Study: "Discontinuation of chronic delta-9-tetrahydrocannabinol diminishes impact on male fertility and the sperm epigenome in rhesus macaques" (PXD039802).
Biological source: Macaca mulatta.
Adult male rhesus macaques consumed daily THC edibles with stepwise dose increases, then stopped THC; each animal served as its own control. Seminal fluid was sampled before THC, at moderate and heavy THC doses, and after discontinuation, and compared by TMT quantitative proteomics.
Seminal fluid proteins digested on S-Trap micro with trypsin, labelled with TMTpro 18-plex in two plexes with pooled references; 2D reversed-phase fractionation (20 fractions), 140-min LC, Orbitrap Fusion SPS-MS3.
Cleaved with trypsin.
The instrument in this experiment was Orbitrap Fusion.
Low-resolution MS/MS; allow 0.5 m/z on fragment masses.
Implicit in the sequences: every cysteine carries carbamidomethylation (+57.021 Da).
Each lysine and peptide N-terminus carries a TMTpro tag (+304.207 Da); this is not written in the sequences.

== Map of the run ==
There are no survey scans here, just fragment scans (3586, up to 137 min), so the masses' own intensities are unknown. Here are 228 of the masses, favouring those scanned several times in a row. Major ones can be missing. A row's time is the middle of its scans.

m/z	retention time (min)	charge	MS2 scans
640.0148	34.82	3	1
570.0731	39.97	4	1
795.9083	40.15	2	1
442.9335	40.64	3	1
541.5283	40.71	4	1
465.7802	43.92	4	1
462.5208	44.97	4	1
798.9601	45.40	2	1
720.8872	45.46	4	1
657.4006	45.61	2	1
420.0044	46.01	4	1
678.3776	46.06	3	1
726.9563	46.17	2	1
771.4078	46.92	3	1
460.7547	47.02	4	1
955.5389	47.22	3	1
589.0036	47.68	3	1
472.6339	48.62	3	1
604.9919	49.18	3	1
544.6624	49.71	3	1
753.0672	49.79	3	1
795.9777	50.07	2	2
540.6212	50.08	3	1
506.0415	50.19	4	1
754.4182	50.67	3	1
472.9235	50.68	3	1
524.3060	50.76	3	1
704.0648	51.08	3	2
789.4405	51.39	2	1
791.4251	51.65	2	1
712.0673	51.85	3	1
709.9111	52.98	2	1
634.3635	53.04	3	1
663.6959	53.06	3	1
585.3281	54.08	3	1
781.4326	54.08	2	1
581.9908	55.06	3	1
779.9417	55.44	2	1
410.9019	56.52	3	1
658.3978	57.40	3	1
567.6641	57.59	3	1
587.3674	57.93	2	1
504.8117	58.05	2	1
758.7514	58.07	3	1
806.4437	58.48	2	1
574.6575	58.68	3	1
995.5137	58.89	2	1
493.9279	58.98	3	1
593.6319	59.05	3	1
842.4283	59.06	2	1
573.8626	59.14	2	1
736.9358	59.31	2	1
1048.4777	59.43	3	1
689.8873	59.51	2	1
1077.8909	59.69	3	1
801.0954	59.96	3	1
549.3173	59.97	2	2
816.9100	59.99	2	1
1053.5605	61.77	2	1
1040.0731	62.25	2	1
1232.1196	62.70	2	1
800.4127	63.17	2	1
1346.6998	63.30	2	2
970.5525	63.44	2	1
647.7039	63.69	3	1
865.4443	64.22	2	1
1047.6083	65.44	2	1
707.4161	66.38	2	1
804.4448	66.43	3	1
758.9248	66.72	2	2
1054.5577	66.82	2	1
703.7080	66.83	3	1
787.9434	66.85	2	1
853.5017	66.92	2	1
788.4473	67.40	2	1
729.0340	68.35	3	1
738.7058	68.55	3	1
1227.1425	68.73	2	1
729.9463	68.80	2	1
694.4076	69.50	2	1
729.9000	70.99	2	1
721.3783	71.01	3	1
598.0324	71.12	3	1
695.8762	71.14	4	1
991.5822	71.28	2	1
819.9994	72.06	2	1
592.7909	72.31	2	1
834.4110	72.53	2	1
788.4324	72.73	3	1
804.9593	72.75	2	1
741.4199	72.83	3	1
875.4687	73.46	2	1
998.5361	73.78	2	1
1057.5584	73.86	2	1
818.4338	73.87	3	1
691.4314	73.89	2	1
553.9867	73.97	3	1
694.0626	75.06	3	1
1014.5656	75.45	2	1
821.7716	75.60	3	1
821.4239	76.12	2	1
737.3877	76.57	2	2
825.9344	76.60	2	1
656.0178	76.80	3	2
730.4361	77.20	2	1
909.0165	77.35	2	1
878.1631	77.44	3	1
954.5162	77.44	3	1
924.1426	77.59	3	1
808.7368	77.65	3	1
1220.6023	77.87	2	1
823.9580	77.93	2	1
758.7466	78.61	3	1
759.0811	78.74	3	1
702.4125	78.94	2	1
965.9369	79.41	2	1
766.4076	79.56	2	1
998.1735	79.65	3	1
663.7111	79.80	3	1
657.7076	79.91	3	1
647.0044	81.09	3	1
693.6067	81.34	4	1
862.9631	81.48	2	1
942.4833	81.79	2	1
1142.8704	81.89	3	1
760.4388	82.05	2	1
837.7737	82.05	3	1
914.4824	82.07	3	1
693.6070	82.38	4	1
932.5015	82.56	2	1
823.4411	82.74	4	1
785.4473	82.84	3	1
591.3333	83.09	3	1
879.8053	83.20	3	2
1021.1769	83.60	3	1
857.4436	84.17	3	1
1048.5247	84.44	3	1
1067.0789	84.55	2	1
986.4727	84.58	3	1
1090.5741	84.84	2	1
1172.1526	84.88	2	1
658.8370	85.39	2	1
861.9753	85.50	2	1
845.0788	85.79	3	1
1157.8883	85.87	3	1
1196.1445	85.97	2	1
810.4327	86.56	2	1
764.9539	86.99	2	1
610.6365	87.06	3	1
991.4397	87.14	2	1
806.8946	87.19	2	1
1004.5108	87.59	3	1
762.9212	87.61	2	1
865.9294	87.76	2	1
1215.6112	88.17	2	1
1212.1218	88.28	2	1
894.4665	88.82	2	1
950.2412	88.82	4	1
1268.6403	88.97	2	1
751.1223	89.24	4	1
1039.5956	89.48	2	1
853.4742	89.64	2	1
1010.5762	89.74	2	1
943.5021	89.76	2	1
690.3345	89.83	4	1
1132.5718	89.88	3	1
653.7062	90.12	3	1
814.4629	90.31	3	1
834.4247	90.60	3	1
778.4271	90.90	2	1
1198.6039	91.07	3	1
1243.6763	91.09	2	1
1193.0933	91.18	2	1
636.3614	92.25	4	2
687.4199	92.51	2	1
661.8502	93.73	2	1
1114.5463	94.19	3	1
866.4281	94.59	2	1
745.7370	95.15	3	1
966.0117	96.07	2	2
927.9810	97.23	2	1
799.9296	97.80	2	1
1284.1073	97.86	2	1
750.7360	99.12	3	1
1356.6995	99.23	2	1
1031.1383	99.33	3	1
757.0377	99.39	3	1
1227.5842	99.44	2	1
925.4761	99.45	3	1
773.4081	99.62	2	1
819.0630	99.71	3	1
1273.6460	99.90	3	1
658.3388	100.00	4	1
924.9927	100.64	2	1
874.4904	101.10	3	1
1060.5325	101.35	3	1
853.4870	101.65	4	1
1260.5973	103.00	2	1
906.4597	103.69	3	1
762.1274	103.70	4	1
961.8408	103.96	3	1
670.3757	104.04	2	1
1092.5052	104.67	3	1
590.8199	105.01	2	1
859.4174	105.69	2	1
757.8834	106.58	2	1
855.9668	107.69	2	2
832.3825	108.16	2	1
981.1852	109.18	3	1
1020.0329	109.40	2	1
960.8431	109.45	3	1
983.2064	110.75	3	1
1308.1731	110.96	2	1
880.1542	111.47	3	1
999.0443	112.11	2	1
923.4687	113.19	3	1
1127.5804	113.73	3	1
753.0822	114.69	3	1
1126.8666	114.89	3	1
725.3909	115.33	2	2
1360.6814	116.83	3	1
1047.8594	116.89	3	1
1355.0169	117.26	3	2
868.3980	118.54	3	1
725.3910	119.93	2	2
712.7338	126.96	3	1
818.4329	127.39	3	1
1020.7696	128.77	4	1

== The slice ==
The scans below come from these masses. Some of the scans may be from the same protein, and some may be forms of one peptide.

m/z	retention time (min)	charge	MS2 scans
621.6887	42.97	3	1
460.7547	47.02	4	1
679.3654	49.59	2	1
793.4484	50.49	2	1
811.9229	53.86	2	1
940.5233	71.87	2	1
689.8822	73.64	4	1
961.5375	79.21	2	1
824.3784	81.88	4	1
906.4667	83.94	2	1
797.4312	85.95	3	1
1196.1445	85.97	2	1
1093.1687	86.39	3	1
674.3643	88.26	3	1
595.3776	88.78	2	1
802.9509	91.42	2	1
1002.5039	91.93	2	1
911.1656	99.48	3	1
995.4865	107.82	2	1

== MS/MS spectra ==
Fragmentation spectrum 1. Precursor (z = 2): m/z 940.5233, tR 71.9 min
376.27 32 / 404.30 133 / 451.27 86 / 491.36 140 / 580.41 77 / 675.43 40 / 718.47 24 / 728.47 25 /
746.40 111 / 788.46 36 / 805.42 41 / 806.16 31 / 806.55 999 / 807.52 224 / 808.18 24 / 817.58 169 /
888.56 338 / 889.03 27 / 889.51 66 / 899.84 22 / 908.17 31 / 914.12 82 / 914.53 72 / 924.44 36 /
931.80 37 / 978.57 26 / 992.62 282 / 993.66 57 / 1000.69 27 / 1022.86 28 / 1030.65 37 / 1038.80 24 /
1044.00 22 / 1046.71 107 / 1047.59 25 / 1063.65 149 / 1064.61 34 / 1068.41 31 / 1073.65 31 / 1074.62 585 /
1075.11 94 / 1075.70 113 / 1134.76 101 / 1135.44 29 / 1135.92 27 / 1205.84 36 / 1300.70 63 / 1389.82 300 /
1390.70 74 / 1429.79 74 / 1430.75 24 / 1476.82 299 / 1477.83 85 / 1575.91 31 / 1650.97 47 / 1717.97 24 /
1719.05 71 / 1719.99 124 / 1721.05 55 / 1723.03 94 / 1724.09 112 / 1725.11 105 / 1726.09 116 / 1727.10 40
Assigned peaks:
* 806.55 = y4
* 1074.62 = b8
* 888.56 = b7
* 1389.82 = y10
* 1476.82 = y11
* 992.62 = y5
* 807.52 = y4 M+1
* 817.58 = b6
* 1063.65 = y6
* 491.36 = b2
* 404.30 = b1
* 746.40 = b5
* 1046.71 = a8 or y6-NH3
* 1134.76 = y7
* 451.27 = y1
* 1477.83 = y11 M+1
* 580.41 = y2
* 1429.79 = b11
* 1390.70 = y10 M+1
* 1300.70 = b10
* 993.66 = y5 M+1
* 675.43 = b4
* 931.80 = precursor-H2O++
* 1205.84 = y8
* 788.46 = y4-H2O
* 1064.61 = y6 M+1
* 376.27 = a1
* 728.47 = b5-H2O
* 718.47 = a5
* 1430.75 = b11 M+1
Ranking:
1. VSPSAAAWPEEK, 0.99

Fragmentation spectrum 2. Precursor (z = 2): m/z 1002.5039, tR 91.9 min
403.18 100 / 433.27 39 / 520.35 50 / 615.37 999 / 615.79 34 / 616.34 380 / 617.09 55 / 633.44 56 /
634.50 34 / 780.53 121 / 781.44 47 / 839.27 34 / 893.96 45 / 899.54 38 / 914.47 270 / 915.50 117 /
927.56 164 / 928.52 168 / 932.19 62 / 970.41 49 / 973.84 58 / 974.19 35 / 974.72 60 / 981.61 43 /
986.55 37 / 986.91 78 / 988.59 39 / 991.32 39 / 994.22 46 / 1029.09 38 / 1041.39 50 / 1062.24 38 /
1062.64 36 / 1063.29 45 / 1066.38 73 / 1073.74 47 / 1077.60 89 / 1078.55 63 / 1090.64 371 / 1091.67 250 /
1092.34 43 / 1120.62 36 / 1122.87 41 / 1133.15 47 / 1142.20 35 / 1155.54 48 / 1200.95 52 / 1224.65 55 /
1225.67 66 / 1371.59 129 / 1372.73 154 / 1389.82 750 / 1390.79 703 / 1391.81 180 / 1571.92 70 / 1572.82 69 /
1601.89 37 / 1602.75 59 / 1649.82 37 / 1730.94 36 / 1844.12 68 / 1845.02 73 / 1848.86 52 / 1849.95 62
Assigned peaks:
* 615.37 = y5
* 1389.82 = b9
* 1390.79 = b9 M+1
* 1090.64 = b6
* 914.47 = y8
* 1091.67 = b6 M+1
* 927.56 = b5
* 1372.73 = b9-NH3
* 1371.59 = y11
* 780.53 = b4
* 915.50 = y8 M+1
* 403.18 = y3
* 1077.60 = y9
* 1571.92 = y13
* 1572.82 = y13 M+1
* 1078.55 = y9 M+1
* 633.44 = b3
* 1224.65 = y10
* 520.35 = b2
* 1073.74 = b6-NH3
* 781.44 = b4 M+1
* 433.27 = b1
* 899.54 = a5
* 1601.89 = b11
* 1730.94 = b12
* 1062.64 = a6
Ranking:
1. QSLFFYPSDPDEVR, 0.99

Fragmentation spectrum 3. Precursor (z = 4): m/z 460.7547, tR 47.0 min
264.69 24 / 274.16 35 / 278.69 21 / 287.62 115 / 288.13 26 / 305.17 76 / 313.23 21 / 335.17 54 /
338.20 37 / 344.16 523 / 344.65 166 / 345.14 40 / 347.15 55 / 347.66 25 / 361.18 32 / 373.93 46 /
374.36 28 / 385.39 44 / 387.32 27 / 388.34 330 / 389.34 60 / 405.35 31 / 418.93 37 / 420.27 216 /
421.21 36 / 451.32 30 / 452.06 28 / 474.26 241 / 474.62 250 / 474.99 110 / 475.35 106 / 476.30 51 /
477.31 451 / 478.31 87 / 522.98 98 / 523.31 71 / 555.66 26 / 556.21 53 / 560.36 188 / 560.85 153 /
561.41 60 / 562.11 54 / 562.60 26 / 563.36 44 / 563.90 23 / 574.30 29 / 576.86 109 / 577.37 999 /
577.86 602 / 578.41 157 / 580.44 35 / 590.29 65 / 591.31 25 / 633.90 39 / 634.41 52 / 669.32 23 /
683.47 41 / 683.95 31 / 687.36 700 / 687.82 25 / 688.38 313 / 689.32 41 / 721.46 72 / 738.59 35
Assigned peaks:
* 577.37 = b5++
* 687.36 = y5
* 344.16 = y5++
* 477.31 = b2
* 474.62 = y9+++
* 420.27 = b1
* 560.36 = y6++
* 478.31 = b2 M+1
* 721.46 = b4
* 590.29 = y4
* 633.90 = y7++
* 338.20 = y2
* 421.21 = b1 M+1
* 574.30 = b3
* 591.31 = y4 M+1
Ranking:
1. DGPFKPDHYR, 0.99

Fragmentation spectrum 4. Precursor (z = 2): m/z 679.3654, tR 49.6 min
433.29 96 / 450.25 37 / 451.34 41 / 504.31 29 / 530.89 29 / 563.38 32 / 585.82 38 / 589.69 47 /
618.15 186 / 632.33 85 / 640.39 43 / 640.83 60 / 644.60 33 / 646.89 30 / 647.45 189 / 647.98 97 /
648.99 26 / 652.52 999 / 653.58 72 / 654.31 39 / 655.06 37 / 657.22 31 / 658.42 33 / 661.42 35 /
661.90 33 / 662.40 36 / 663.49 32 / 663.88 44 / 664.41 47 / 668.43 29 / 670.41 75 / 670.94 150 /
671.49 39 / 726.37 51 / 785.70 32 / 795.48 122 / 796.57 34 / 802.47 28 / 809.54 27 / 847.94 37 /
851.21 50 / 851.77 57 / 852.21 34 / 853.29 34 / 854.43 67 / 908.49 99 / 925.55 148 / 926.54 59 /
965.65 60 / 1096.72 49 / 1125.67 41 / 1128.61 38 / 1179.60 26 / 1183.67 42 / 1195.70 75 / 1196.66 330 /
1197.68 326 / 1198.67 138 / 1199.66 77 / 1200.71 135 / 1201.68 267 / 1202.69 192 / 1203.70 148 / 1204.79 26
Assigned peaks:
* 925.55 = y8
* 795.48 = b4
* 908.49 = b5
* 433.29 = b1
* 632.33 = b3
* 854.43 = y7
* 965.65 = b6
* 926.54 = y8 M+1
* 726.37 = y6
* 1096.72 = b7
* 1183.67 = b8
* 450.25 = y4
* 796.57 = b4 M+1
* 563.38 = y5
* 504.31 = b2
Ranking:
1. QAQYLGMSR, 0.99

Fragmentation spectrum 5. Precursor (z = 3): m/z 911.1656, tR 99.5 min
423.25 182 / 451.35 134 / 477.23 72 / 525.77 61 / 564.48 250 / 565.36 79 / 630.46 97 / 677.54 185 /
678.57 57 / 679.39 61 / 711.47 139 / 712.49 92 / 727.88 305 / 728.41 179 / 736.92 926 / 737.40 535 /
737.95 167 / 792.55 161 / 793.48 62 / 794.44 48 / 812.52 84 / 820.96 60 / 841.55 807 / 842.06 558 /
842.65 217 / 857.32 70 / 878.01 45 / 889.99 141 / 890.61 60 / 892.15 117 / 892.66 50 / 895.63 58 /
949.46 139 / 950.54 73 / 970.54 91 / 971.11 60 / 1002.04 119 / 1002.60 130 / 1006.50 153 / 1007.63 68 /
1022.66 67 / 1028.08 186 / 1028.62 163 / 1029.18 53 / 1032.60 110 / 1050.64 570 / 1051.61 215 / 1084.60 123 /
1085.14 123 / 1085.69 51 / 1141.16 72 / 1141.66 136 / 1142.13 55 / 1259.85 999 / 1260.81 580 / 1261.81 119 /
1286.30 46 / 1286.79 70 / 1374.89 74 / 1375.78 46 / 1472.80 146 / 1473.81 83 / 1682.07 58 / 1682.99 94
Assigned peaks:
* 1259.85 = y8
* 736.92 = b11++
* 841.55 = y12++
* 1260.81 = y8 M+1
* 1050.64 = b7
* 727.88 = b11-H2O++
* 564.48 = y2
* 1051.61 = b7 M+1
* 1028.08 = b16++
* 677.54 = y3
* 792.55 = y4
* 1472.80 = b11
* 711.47 = b4
* 949.46 = b6
* 451.35 = y1
* 1084.60 = b17++ or y16++
* 892.15 = y13++
* 1032.60 = b7-H2O
* 630.46 = y8++
* 970.54 = b15++
* 812.52 = b5
* 1473.81 = b11 M+1
* 565.36 = y2 M+1
* 1374.89 = y9
* 950.54 = b6 M+1
* 477.23 = b2
* 1141.16 = b18++
* 1022.66 = a7
* 793.48 = y4 M+1
* 525.77 = b7++
* 1682.07 = y12
* 678.57 = y3 M+1
* 1375.78 = y9 M+1
Ranking:
1. GDSFTHTPPLDPQELDILK, 0.99

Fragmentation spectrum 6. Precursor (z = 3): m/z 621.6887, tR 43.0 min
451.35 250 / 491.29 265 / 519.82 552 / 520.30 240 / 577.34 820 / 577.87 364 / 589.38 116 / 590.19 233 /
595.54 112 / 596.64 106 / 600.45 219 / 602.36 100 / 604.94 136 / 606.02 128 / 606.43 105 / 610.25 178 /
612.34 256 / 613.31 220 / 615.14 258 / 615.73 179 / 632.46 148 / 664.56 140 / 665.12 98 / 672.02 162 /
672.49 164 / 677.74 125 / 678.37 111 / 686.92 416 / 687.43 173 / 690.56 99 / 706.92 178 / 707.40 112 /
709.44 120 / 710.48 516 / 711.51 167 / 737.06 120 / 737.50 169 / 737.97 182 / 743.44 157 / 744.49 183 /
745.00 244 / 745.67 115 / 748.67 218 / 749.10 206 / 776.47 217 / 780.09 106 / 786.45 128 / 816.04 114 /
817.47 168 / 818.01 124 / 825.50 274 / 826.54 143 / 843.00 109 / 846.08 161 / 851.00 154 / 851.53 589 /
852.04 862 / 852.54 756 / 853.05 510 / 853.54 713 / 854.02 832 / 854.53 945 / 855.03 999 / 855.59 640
Assigned peaks:
* 577.34 = b5++
* 519.82 = b4++
* 710.48 = y3
* 686.92 = y6++
* 825.50 = y4
* 491.29 = b2
* 451.35 = y1
* 744.49 = y7++
* 706.92 = b7++
* 711.51 = y3 M+1
* 826.54 = y4 M+1
Ranking:
1. ADKDDCVK, 0.95

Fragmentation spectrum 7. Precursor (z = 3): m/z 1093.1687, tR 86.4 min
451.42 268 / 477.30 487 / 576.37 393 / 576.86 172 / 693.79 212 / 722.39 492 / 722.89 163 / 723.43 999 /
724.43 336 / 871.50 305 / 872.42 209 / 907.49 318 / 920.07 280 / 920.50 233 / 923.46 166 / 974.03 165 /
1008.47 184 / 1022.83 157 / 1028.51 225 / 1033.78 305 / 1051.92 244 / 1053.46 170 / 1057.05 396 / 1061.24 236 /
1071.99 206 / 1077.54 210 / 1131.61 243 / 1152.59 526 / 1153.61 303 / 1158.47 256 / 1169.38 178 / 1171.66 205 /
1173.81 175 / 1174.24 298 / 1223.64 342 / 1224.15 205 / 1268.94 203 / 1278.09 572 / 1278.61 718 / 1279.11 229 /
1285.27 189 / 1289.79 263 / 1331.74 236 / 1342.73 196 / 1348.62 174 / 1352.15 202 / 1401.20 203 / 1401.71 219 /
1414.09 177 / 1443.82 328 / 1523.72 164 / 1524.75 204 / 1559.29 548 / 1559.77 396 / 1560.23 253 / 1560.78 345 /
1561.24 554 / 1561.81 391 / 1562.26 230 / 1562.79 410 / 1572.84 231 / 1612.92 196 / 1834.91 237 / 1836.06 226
Assigned peaks:
* 723.43 = b4
* 1278.09 = y19++
* 1152.59 = y7
* 722.39 = y10++
* 477.30 = b2
* 576.37 = b3
* 1223.64 = y8
* 724.43 = b4 M+1
* 1443.82 = y10
* 907.49 = b6
* 871.50 = y4
* 1153.61 = y7 M+1
* 451.42 = y1
* 1834.91 = b13
* 1331.74 = b9
* 1572.84 = y11
* 1836.06 = b13 M+1
* 693.79 = y9++
* 1077.54 = y6-H2O
* 872.42 = y4 M+1
* 1171.66 = b8
* 1401.20 = y21++
* 1342.73 = y20-H2O++
* 1008.47 = y5
* 1414.09 = b22++
* 1348.62 = b21++
* 576.86 = y7++
* 923.46 = y13++
* 974.03 = y14++
Ranking:
1. GDVFPSYTCTCLEGYAGSHCEMK, 0.99

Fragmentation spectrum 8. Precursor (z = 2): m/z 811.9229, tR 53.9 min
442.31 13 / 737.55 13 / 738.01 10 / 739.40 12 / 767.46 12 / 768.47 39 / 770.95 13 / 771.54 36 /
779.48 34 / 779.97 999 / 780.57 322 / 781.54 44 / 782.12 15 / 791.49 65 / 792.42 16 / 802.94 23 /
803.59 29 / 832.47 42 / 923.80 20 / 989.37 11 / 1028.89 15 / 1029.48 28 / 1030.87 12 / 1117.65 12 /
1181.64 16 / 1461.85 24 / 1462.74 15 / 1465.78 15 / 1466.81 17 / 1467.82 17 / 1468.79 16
Assigned peaks:
* 791.49 = y7
* 832.47 = b4
* 802.94 = precursor-H2O++
* 792.42 = y7 M+1
Ranking:
1. HQM[Oxidation]DLMATLSR, 0.60

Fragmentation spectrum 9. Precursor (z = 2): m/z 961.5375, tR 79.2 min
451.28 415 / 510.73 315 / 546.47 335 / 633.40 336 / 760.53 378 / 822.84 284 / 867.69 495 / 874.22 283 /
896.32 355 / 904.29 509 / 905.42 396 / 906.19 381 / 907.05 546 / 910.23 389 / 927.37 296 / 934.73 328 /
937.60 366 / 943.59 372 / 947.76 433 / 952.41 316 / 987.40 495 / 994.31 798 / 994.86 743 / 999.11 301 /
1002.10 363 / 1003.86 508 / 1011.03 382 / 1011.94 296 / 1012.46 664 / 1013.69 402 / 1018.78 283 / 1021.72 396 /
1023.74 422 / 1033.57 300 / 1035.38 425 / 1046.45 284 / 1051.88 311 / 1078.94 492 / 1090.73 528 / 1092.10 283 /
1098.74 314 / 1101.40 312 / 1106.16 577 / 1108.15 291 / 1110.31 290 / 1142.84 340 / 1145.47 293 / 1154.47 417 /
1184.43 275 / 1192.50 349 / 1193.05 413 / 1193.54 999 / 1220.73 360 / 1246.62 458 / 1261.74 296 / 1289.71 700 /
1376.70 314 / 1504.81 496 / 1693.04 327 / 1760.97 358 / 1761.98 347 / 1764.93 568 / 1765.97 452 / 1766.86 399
Assigned peaks:
* 1289.71 = y11
* 1504.81 = y13
* 1220.73 = b8
* 1192.50 = y10
* 633.40 = b3
* 546.47 = b2
* 952.41 = precursor-H2O++
* 1376.70 = y12
Ranking:
1. LQSPAQYQVVLSER, 0.90

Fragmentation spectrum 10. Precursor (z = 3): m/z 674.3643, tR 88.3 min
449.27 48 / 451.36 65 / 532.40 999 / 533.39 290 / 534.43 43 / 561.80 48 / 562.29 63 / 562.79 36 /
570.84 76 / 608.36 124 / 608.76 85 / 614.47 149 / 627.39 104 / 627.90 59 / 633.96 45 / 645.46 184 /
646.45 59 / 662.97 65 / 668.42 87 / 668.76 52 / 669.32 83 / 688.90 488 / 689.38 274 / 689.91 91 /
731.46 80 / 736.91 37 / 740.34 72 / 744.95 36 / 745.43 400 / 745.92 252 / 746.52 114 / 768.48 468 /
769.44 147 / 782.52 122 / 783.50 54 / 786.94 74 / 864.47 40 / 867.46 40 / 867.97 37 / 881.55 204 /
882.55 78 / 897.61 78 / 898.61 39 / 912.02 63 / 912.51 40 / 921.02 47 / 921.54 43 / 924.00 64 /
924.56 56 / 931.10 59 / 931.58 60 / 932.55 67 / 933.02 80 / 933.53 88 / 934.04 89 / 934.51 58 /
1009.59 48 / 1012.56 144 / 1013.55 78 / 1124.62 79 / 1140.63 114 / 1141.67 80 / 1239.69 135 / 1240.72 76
Assigned peaks:
* 532.40 = y4
* 688.90 = b10++
* 768.48 = b5
* 745.43 = b11++
* 533.39 = y4 M+1
* 881.55 = b6
* 645.46 = y5
* 769.44 = b5 M+1
* 1012.56 = y8
* 1239.69 = b9
* 782.52 = y6
* 1140.63 = y9
* 627.39 = y10++
* 1141.67 = y9 M+1
* 1124.62 = b8
* 1013.55 = y8 M+1
* 882.55 = b6 M+1
* 897.61 = y7
* 1240.72 = b9 M+1
* 570.84 = y9++
* 924.00 = b14++
* 646.45 = y5 M+1
* 783.50 = y6 M+1
* 449.27 = y7++
* 1009.59 = b7
* 867.46 = b13++
* 898.61 = y7 M+1
Ranking:
1. SYGGVIQDDHIPFLR, 0.99

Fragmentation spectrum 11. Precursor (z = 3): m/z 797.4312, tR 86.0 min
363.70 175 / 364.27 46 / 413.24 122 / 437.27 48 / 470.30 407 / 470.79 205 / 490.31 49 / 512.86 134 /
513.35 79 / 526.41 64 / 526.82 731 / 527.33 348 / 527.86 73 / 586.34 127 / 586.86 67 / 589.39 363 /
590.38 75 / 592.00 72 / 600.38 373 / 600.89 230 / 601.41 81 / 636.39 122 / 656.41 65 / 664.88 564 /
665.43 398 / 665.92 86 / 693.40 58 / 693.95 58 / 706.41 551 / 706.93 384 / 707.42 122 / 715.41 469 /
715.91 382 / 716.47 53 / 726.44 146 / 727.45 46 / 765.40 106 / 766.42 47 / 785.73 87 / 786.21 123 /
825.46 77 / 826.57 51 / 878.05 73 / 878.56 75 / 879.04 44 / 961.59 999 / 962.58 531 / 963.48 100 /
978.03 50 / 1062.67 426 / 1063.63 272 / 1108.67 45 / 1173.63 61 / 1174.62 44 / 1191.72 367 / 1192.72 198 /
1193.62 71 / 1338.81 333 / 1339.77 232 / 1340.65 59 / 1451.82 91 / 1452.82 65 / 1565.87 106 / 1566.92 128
Assigned peaks:
* 961.59 = y8
* 526.82 = b7++
* 664.88 = b9++
* 962.58 = y8 M+1
* 715.41 = b10++
* 1062.67 = y9
* 470.30 = b6++
* 600.38 = b8++
* 1191.72 = y10
* 589.39 = b3
* 1338.81 = y11
* 1063.63 = y9 M+1
* 1339.77 = y11 M+1
* 1192.72 = y10 M+1
* 363.70 = b4++
* 726.44 = b4 or y12++
* 1566.92 = y13 M+1
* 636.39 = y5
* 413.24 = b5++
* 765.40 = y6
* 1565.87 = y13
* 1451.82 = y12
* 825.46 = b5
* 590.38 = b3 M+1
* 878.05 = b13++
* 1452.82 = y12 M+1
* 1173.63 = y10-H2O
* 826.57 = b5 M+1
* 490.31 = b2
* 437.27 = y3
* 766.42 = y6 M+1
* 1108.67 = b17++
Ranking:
1. NAVHVNLFETPVEAQYVR, 0.99

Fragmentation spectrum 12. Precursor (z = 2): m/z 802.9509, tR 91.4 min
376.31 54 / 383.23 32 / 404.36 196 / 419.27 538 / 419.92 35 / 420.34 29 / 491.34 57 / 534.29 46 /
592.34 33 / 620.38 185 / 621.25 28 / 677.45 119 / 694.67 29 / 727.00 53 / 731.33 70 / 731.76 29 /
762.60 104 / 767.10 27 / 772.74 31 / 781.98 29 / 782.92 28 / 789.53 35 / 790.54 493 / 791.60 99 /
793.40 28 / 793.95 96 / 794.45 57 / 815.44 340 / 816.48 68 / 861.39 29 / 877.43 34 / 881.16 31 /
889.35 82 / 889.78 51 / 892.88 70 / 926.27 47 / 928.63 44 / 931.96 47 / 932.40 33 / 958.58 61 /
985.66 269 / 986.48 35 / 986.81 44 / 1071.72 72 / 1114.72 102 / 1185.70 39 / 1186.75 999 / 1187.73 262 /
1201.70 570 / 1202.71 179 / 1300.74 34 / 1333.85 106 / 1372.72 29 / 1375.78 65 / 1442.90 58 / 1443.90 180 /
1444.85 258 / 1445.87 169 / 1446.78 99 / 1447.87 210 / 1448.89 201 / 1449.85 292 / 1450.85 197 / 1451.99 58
Assigned peaks:
* 1186.75 = b9
* 1201.70 = y11
* 419.27 = y3
* 790.54 = b5
* 815.44 = y7
* 985.66 = y9
* 1187.73 = b9 M+1
* 404.36 = b1
* 620.38 = b3
* 1202.71 = y11 M+1
* 677.45 = b4
* 1333.85 = b10
* 762.60 = a5
* 1114.72 = y10
* 791.60 = b5 M+1
* 793.95 = precursor-H2O++
* 1071.72 = b8
* 816.48 = y7 M+1
* 958.58 = b7
* 491.34 = b2
* 376.31 = a1
* 534.29 = y4
* 928.63 = y8
* 986.48 = y9 M+1
* 621.25 = b3 M+1
Ranking:
1. VSEGLPALDFPR, 0.99

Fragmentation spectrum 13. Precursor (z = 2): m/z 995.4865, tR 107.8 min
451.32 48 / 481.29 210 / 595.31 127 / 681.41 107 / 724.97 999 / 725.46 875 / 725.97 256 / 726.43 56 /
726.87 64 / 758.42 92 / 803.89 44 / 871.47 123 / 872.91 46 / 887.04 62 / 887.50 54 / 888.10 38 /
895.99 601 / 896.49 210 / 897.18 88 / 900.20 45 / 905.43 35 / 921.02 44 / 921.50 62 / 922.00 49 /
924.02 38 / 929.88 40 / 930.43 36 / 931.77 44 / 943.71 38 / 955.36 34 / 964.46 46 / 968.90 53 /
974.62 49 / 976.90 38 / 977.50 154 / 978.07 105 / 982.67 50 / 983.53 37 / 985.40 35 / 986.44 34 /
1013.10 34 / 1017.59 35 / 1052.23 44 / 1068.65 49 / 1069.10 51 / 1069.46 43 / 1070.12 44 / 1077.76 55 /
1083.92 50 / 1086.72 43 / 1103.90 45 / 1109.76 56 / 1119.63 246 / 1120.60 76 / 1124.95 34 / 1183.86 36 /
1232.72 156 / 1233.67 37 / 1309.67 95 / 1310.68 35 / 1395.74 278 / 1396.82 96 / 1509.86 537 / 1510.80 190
Assigned peaks:
* 1509.86 = b10
* 1395.74 = b9
* 1119.63 = b7
* 481.29 = y4
* 1510.80 = b10 M+1
* 1232.72 = b8
* 595.31 = y5
* 871.47 = y7
* 681.41 = b3
* 1396.82 = b9 M+1
* 1309.67 = y11
* 758.42 = y6
* 1120.60 = b7 M+1
* 1233.67 = b8 M+1
* 985.40 = y8-NH3
* 1310.68 = y11 M+1
Ranking:
1. DTCPPLMLYNPTTY, 0.75

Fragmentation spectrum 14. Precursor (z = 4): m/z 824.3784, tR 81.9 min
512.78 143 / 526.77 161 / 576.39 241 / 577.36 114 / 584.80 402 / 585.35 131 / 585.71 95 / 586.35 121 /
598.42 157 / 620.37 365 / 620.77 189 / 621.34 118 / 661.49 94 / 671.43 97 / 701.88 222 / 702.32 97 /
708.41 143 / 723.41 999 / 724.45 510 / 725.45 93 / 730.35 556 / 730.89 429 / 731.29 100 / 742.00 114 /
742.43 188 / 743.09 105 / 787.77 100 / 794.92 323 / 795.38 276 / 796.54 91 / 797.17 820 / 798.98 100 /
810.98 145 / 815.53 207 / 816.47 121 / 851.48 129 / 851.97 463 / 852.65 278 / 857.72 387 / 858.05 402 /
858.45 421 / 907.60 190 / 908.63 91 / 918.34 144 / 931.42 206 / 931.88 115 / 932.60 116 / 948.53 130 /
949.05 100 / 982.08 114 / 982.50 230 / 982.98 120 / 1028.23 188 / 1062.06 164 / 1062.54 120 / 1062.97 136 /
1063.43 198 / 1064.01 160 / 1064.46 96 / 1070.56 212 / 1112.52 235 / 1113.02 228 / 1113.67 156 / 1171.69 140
Assigned peaks:
* 723.41 = b4
* 797.17 = b11++
* 730.35 = y10++
* 724.45 = b4 M+1
* 584.80 = y7++
* 858.05 = y19+++
* 620.37 = y8++
* 794.92 = y11++
* 576.39 = b3
* 1112.52 = y16++
* 1070.56 = b7
* 931.42 = y13++
* 1063.43 = b16++
* 907.60 = b6
* 1028.23 = b15++
* 1062.06 = y15++
* 598.42 = y2
* 1171.69 = b8
* 851.48 = y12++
* 982.08 = y14++
* 577.36 = b3 M+1
* 908.63 = b6 M+1
Ranking:
1. GDVFPSYTCTCLEGYAGSHCEM[Oxidation]K at M+1, 0.99

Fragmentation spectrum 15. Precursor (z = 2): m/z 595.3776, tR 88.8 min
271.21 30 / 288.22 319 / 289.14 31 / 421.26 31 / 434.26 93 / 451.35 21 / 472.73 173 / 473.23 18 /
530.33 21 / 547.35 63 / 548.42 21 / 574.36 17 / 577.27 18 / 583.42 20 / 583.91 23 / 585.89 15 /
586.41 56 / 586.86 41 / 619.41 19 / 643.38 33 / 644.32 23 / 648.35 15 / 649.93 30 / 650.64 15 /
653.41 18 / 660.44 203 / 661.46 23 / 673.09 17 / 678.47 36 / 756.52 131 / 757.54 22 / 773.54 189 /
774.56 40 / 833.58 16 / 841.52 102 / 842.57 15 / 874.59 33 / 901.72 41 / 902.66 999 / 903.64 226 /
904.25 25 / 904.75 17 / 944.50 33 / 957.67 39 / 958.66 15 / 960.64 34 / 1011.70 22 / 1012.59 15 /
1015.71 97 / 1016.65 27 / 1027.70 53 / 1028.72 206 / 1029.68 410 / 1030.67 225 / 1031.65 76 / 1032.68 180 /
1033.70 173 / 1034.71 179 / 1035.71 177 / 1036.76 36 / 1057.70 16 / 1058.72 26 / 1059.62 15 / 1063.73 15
Assigned peaks:
* 902.66 = b5
* 288.22 = y2
* 903.64 = b5 M+1
* 660.44 = b3
* 773.54 = b4
* 756.52 = y6
* 1015.71 = b6
* 434.26 = b1
* 547.35 = b2
* 586.41 = precursor-H2O++
* 774.56 = b4 M+1
* 874.59 = a5
* 271.21 = y2-NH3
* 1016.65 = b6 M+1
* 661.46 = b3 M+1
* 757.54 = y6 M+1
* 548.42 = b2 M+1
* 530.33 = y4
Ranking:
1. ELLLELR, 0.99

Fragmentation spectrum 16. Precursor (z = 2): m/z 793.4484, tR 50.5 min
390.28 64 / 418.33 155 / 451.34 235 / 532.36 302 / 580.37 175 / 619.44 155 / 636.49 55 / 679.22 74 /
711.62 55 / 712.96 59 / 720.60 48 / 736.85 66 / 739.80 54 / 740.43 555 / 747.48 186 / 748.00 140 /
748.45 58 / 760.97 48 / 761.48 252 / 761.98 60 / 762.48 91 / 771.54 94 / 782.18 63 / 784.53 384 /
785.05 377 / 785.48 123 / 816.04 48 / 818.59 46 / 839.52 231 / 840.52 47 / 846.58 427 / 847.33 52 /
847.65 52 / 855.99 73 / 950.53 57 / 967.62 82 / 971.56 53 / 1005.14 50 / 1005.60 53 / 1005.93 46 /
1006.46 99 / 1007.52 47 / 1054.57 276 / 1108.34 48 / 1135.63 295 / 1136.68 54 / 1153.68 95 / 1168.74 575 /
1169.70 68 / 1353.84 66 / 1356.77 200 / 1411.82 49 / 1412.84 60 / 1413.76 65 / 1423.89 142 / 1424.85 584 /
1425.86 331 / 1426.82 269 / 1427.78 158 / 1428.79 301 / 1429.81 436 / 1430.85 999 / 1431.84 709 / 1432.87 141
Assigned peaks:
* 1168.74 = y7
* 740.43 = y3
* 846.58 = b5
* 784.53 = precursor-H2O++
* 532.36 = b2
* 1135.63 = b7
* 1054.57 = y6
* 451.34 = y1
* 839.52 = y4
* 747.48 = b4
* 580.37 = y2
* 619.44 = b3
* 418.33 = b1
* 1006.46 = b6
* 967.62 = y5
* 1169.70 = y7 M+1
* 390.28 = a1
* 950.53 = y5-NH3
* 1136.68 = b7 M+1
* 840.52 = y4 M+1
* 1007.52 = b6 M+1
* 818.59 = a5
Ranking:
1. LNSQVCEK, 0.99

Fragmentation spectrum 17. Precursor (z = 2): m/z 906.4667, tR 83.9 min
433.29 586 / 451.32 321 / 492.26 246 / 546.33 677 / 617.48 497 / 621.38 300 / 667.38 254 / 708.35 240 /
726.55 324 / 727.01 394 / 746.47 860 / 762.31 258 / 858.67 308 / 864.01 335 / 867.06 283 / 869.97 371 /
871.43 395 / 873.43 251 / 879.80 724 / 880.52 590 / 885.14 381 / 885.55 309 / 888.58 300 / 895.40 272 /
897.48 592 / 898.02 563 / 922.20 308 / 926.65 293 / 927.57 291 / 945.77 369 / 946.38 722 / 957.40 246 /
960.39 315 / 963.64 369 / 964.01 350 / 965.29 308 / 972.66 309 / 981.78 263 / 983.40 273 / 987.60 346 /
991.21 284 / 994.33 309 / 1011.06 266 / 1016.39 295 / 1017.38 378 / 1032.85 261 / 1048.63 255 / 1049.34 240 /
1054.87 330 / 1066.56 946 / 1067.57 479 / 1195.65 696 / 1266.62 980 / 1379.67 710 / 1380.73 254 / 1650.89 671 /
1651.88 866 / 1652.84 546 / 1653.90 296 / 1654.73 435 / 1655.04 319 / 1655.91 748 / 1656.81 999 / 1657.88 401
Assigned peaks:
* 1266.62 = y11
* 1066.56 = y9
* 746.47 = b4
* 1379.67 = y12
* 1195.65 = y10
* 546.33 = b2
* 897.48 = precursor-H2O++
* 433.29 = b1
* 617.48 = b3
* 1067.57 = y9 M+1
* 621.38 = y4
* 1380.73 = y12 M+1
* 492.26 = y3
* 708.35 = y5
Ranking:
1. QIAEGTSISEMWR, 0.99

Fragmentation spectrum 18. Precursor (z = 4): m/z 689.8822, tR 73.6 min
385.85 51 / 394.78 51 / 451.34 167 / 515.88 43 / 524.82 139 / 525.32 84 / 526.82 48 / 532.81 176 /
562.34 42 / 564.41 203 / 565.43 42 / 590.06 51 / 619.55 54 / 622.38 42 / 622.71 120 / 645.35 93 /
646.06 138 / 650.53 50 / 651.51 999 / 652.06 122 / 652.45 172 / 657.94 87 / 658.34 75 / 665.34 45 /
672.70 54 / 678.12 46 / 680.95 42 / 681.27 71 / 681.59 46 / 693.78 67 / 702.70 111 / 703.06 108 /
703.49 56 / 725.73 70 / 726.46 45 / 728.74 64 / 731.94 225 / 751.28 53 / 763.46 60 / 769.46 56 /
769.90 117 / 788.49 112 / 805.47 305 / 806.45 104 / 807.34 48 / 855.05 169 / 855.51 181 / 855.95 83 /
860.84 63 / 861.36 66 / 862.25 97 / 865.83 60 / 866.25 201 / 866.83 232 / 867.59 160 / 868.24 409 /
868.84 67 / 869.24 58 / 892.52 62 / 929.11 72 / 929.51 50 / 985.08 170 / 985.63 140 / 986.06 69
Assigned peaks:
* 651.51 = y3
* 805.47 = b4
* 564.41 = y2
* 532.81 = y8+++
* 985.08 = b12++
* 855.05 = b10++
* 451.34 = y1
* 524.82 = y6++
* 622.71 = y11+++
* 788.49 = y4
* 703.06 = b13+++
* 806.45 = b4 M+1
* 892.52 = b5
* 565.43 = y2 M+1
* 562.34 = b2
Ranking:
1. EQQDSPGDKDFLHSLK, 0.99

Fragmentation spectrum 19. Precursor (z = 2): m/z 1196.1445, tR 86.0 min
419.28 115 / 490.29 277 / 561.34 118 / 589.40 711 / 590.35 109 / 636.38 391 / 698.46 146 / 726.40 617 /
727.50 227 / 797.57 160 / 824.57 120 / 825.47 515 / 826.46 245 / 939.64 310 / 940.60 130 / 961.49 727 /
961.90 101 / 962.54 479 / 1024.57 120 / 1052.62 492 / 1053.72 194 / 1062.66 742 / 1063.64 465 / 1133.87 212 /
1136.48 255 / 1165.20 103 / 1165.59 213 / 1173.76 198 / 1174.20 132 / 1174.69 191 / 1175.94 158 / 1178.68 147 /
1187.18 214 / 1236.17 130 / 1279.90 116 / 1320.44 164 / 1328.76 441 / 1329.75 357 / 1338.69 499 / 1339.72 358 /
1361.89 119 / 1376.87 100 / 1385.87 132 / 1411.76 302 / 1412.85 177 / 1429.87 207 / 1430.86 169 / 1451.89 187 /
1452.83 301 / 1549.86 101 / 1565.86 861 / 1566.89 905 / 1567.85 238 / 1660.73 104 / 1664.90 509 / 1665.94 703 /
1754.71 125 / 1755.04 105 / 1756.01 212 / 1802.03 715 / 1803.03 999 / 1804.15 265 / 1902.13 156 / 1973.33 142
Assigned peaks:
* 1566.89 = y13 M+1
* 1565.86 = y13
* 1062.66 = y9
* 961.49 = y8
* 1802.03 = y15
* 589.40 = b3
* 726.40 = b4 or y12++
* 825.47 = b5
* 1664.90 = y14
* 1338.69 = y11
* 1052.62 = b7
* 1063.64 = y9 M+1
* 1328.76 = b9
* 636.38 = y5
* 1339.72 = y11 M+1
* 1329.75 = b9 M+1
* 939.64 = b6
* 1411.76 = b10-H2O
* 490.29 = b2
* 826.46 = b5 M+1
* 1429.87 = b10
* 1053.72 = b7 M+1
* 1451.89 = y12
* 1412.85 = b10-H2O M+1
* 1430.86 = b10 M+1
* 797.57 = a5
* 698.46 = a4
* 940.60 = b6 M+1
* 1024.57 = a7
* 561.34 = a3
* 419.28 = b1
* 590.35 = b3 M+1
* 1755.04 = b13
Ranking:
1. NAVHVNLFETPVEAQYVR at M+1, 0.99

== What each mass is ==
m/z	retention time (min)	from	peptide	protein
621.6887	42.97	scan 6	ADKDDCVK	Complement component C9 (F7GRY2)
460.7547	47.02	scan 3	DGPFKPDHYR	AHCY
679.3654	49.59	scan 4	QAQYLGMSR	AHCY
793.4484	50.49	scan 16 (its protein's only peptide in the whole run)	LNSQVCEK	BPI (rests on one peptide)
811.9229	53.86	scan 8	HQM[Oxidation]DLMATLSR (uncertain)	SERPINF2, if the peptide is right
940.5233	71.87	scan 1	VSPSAAAWPEEK	QPCT
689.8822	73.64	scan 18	EQQDSPGDKDFLHSLK	SERPINF2
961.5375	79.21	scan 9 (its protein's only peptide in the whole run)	LQSPAQYQVVLSER	NAPRT (rests on one peptide)
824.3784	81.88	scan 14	GDVFPSYTCTCLEGYAGSHCEM[Oxidation]K at M+1	MFGE8
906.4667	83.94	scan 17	QIAEGTSISEMWR	QPCT
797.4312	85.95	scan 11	NAVHVNLFETPVEAQYVR	MFGE8
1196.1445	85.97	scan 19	NAVHVNLFETPVEAQYVR at M+1	MFGE8
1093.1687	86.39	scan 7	GDVFPSYTCTCLEGYAGSHCEMK	MFGE8
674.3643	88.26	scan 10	SYGGVIQDDHIPFLR	QPCT
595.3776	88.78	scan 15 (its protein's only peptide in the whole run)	ELLLELR	PGAP6 (rests on one peptide)
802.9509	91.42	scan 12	VSEGLPALDFPR	Complement component C9 (F7GRY2)
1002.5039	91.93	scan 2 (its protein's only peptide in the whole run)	QSLFFYPSDPDEVR	ARSA (rests on one peptide)
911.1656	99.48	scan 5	GDSFTHTPPLDPQELDILK	EGFR
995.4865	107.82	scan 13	DTCPPLMLYNPTTY (uncertain)	EGFR, if the peptide is right

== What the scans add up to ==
- Scans 1, 10 and 17: 3 peptides of Glutaminyl-peptide cyclotransferase (QPCT, G7N9U7). These scans cover residues 29-40, 55-67 and 298-312 of its 361 residues.
- Scans 3 and 4: 2 peptides of Adenosylhomocysteinase (AHCY, H9ES33). These scans cover residues 413-431 of its 432 residues.
- Scans 6 and 12: 2 peptides of Complement component C9 (C9, F7GRY2). These scans cover residues 402-409 and 548-559 of its 561 residues.
- Scans 7, 11, 14 and 19: 2 peptides of Lactadherin isoform a (MFGE8, G7MYS0). These scans cover residues 47-69 and 189-206 of its 387 residues.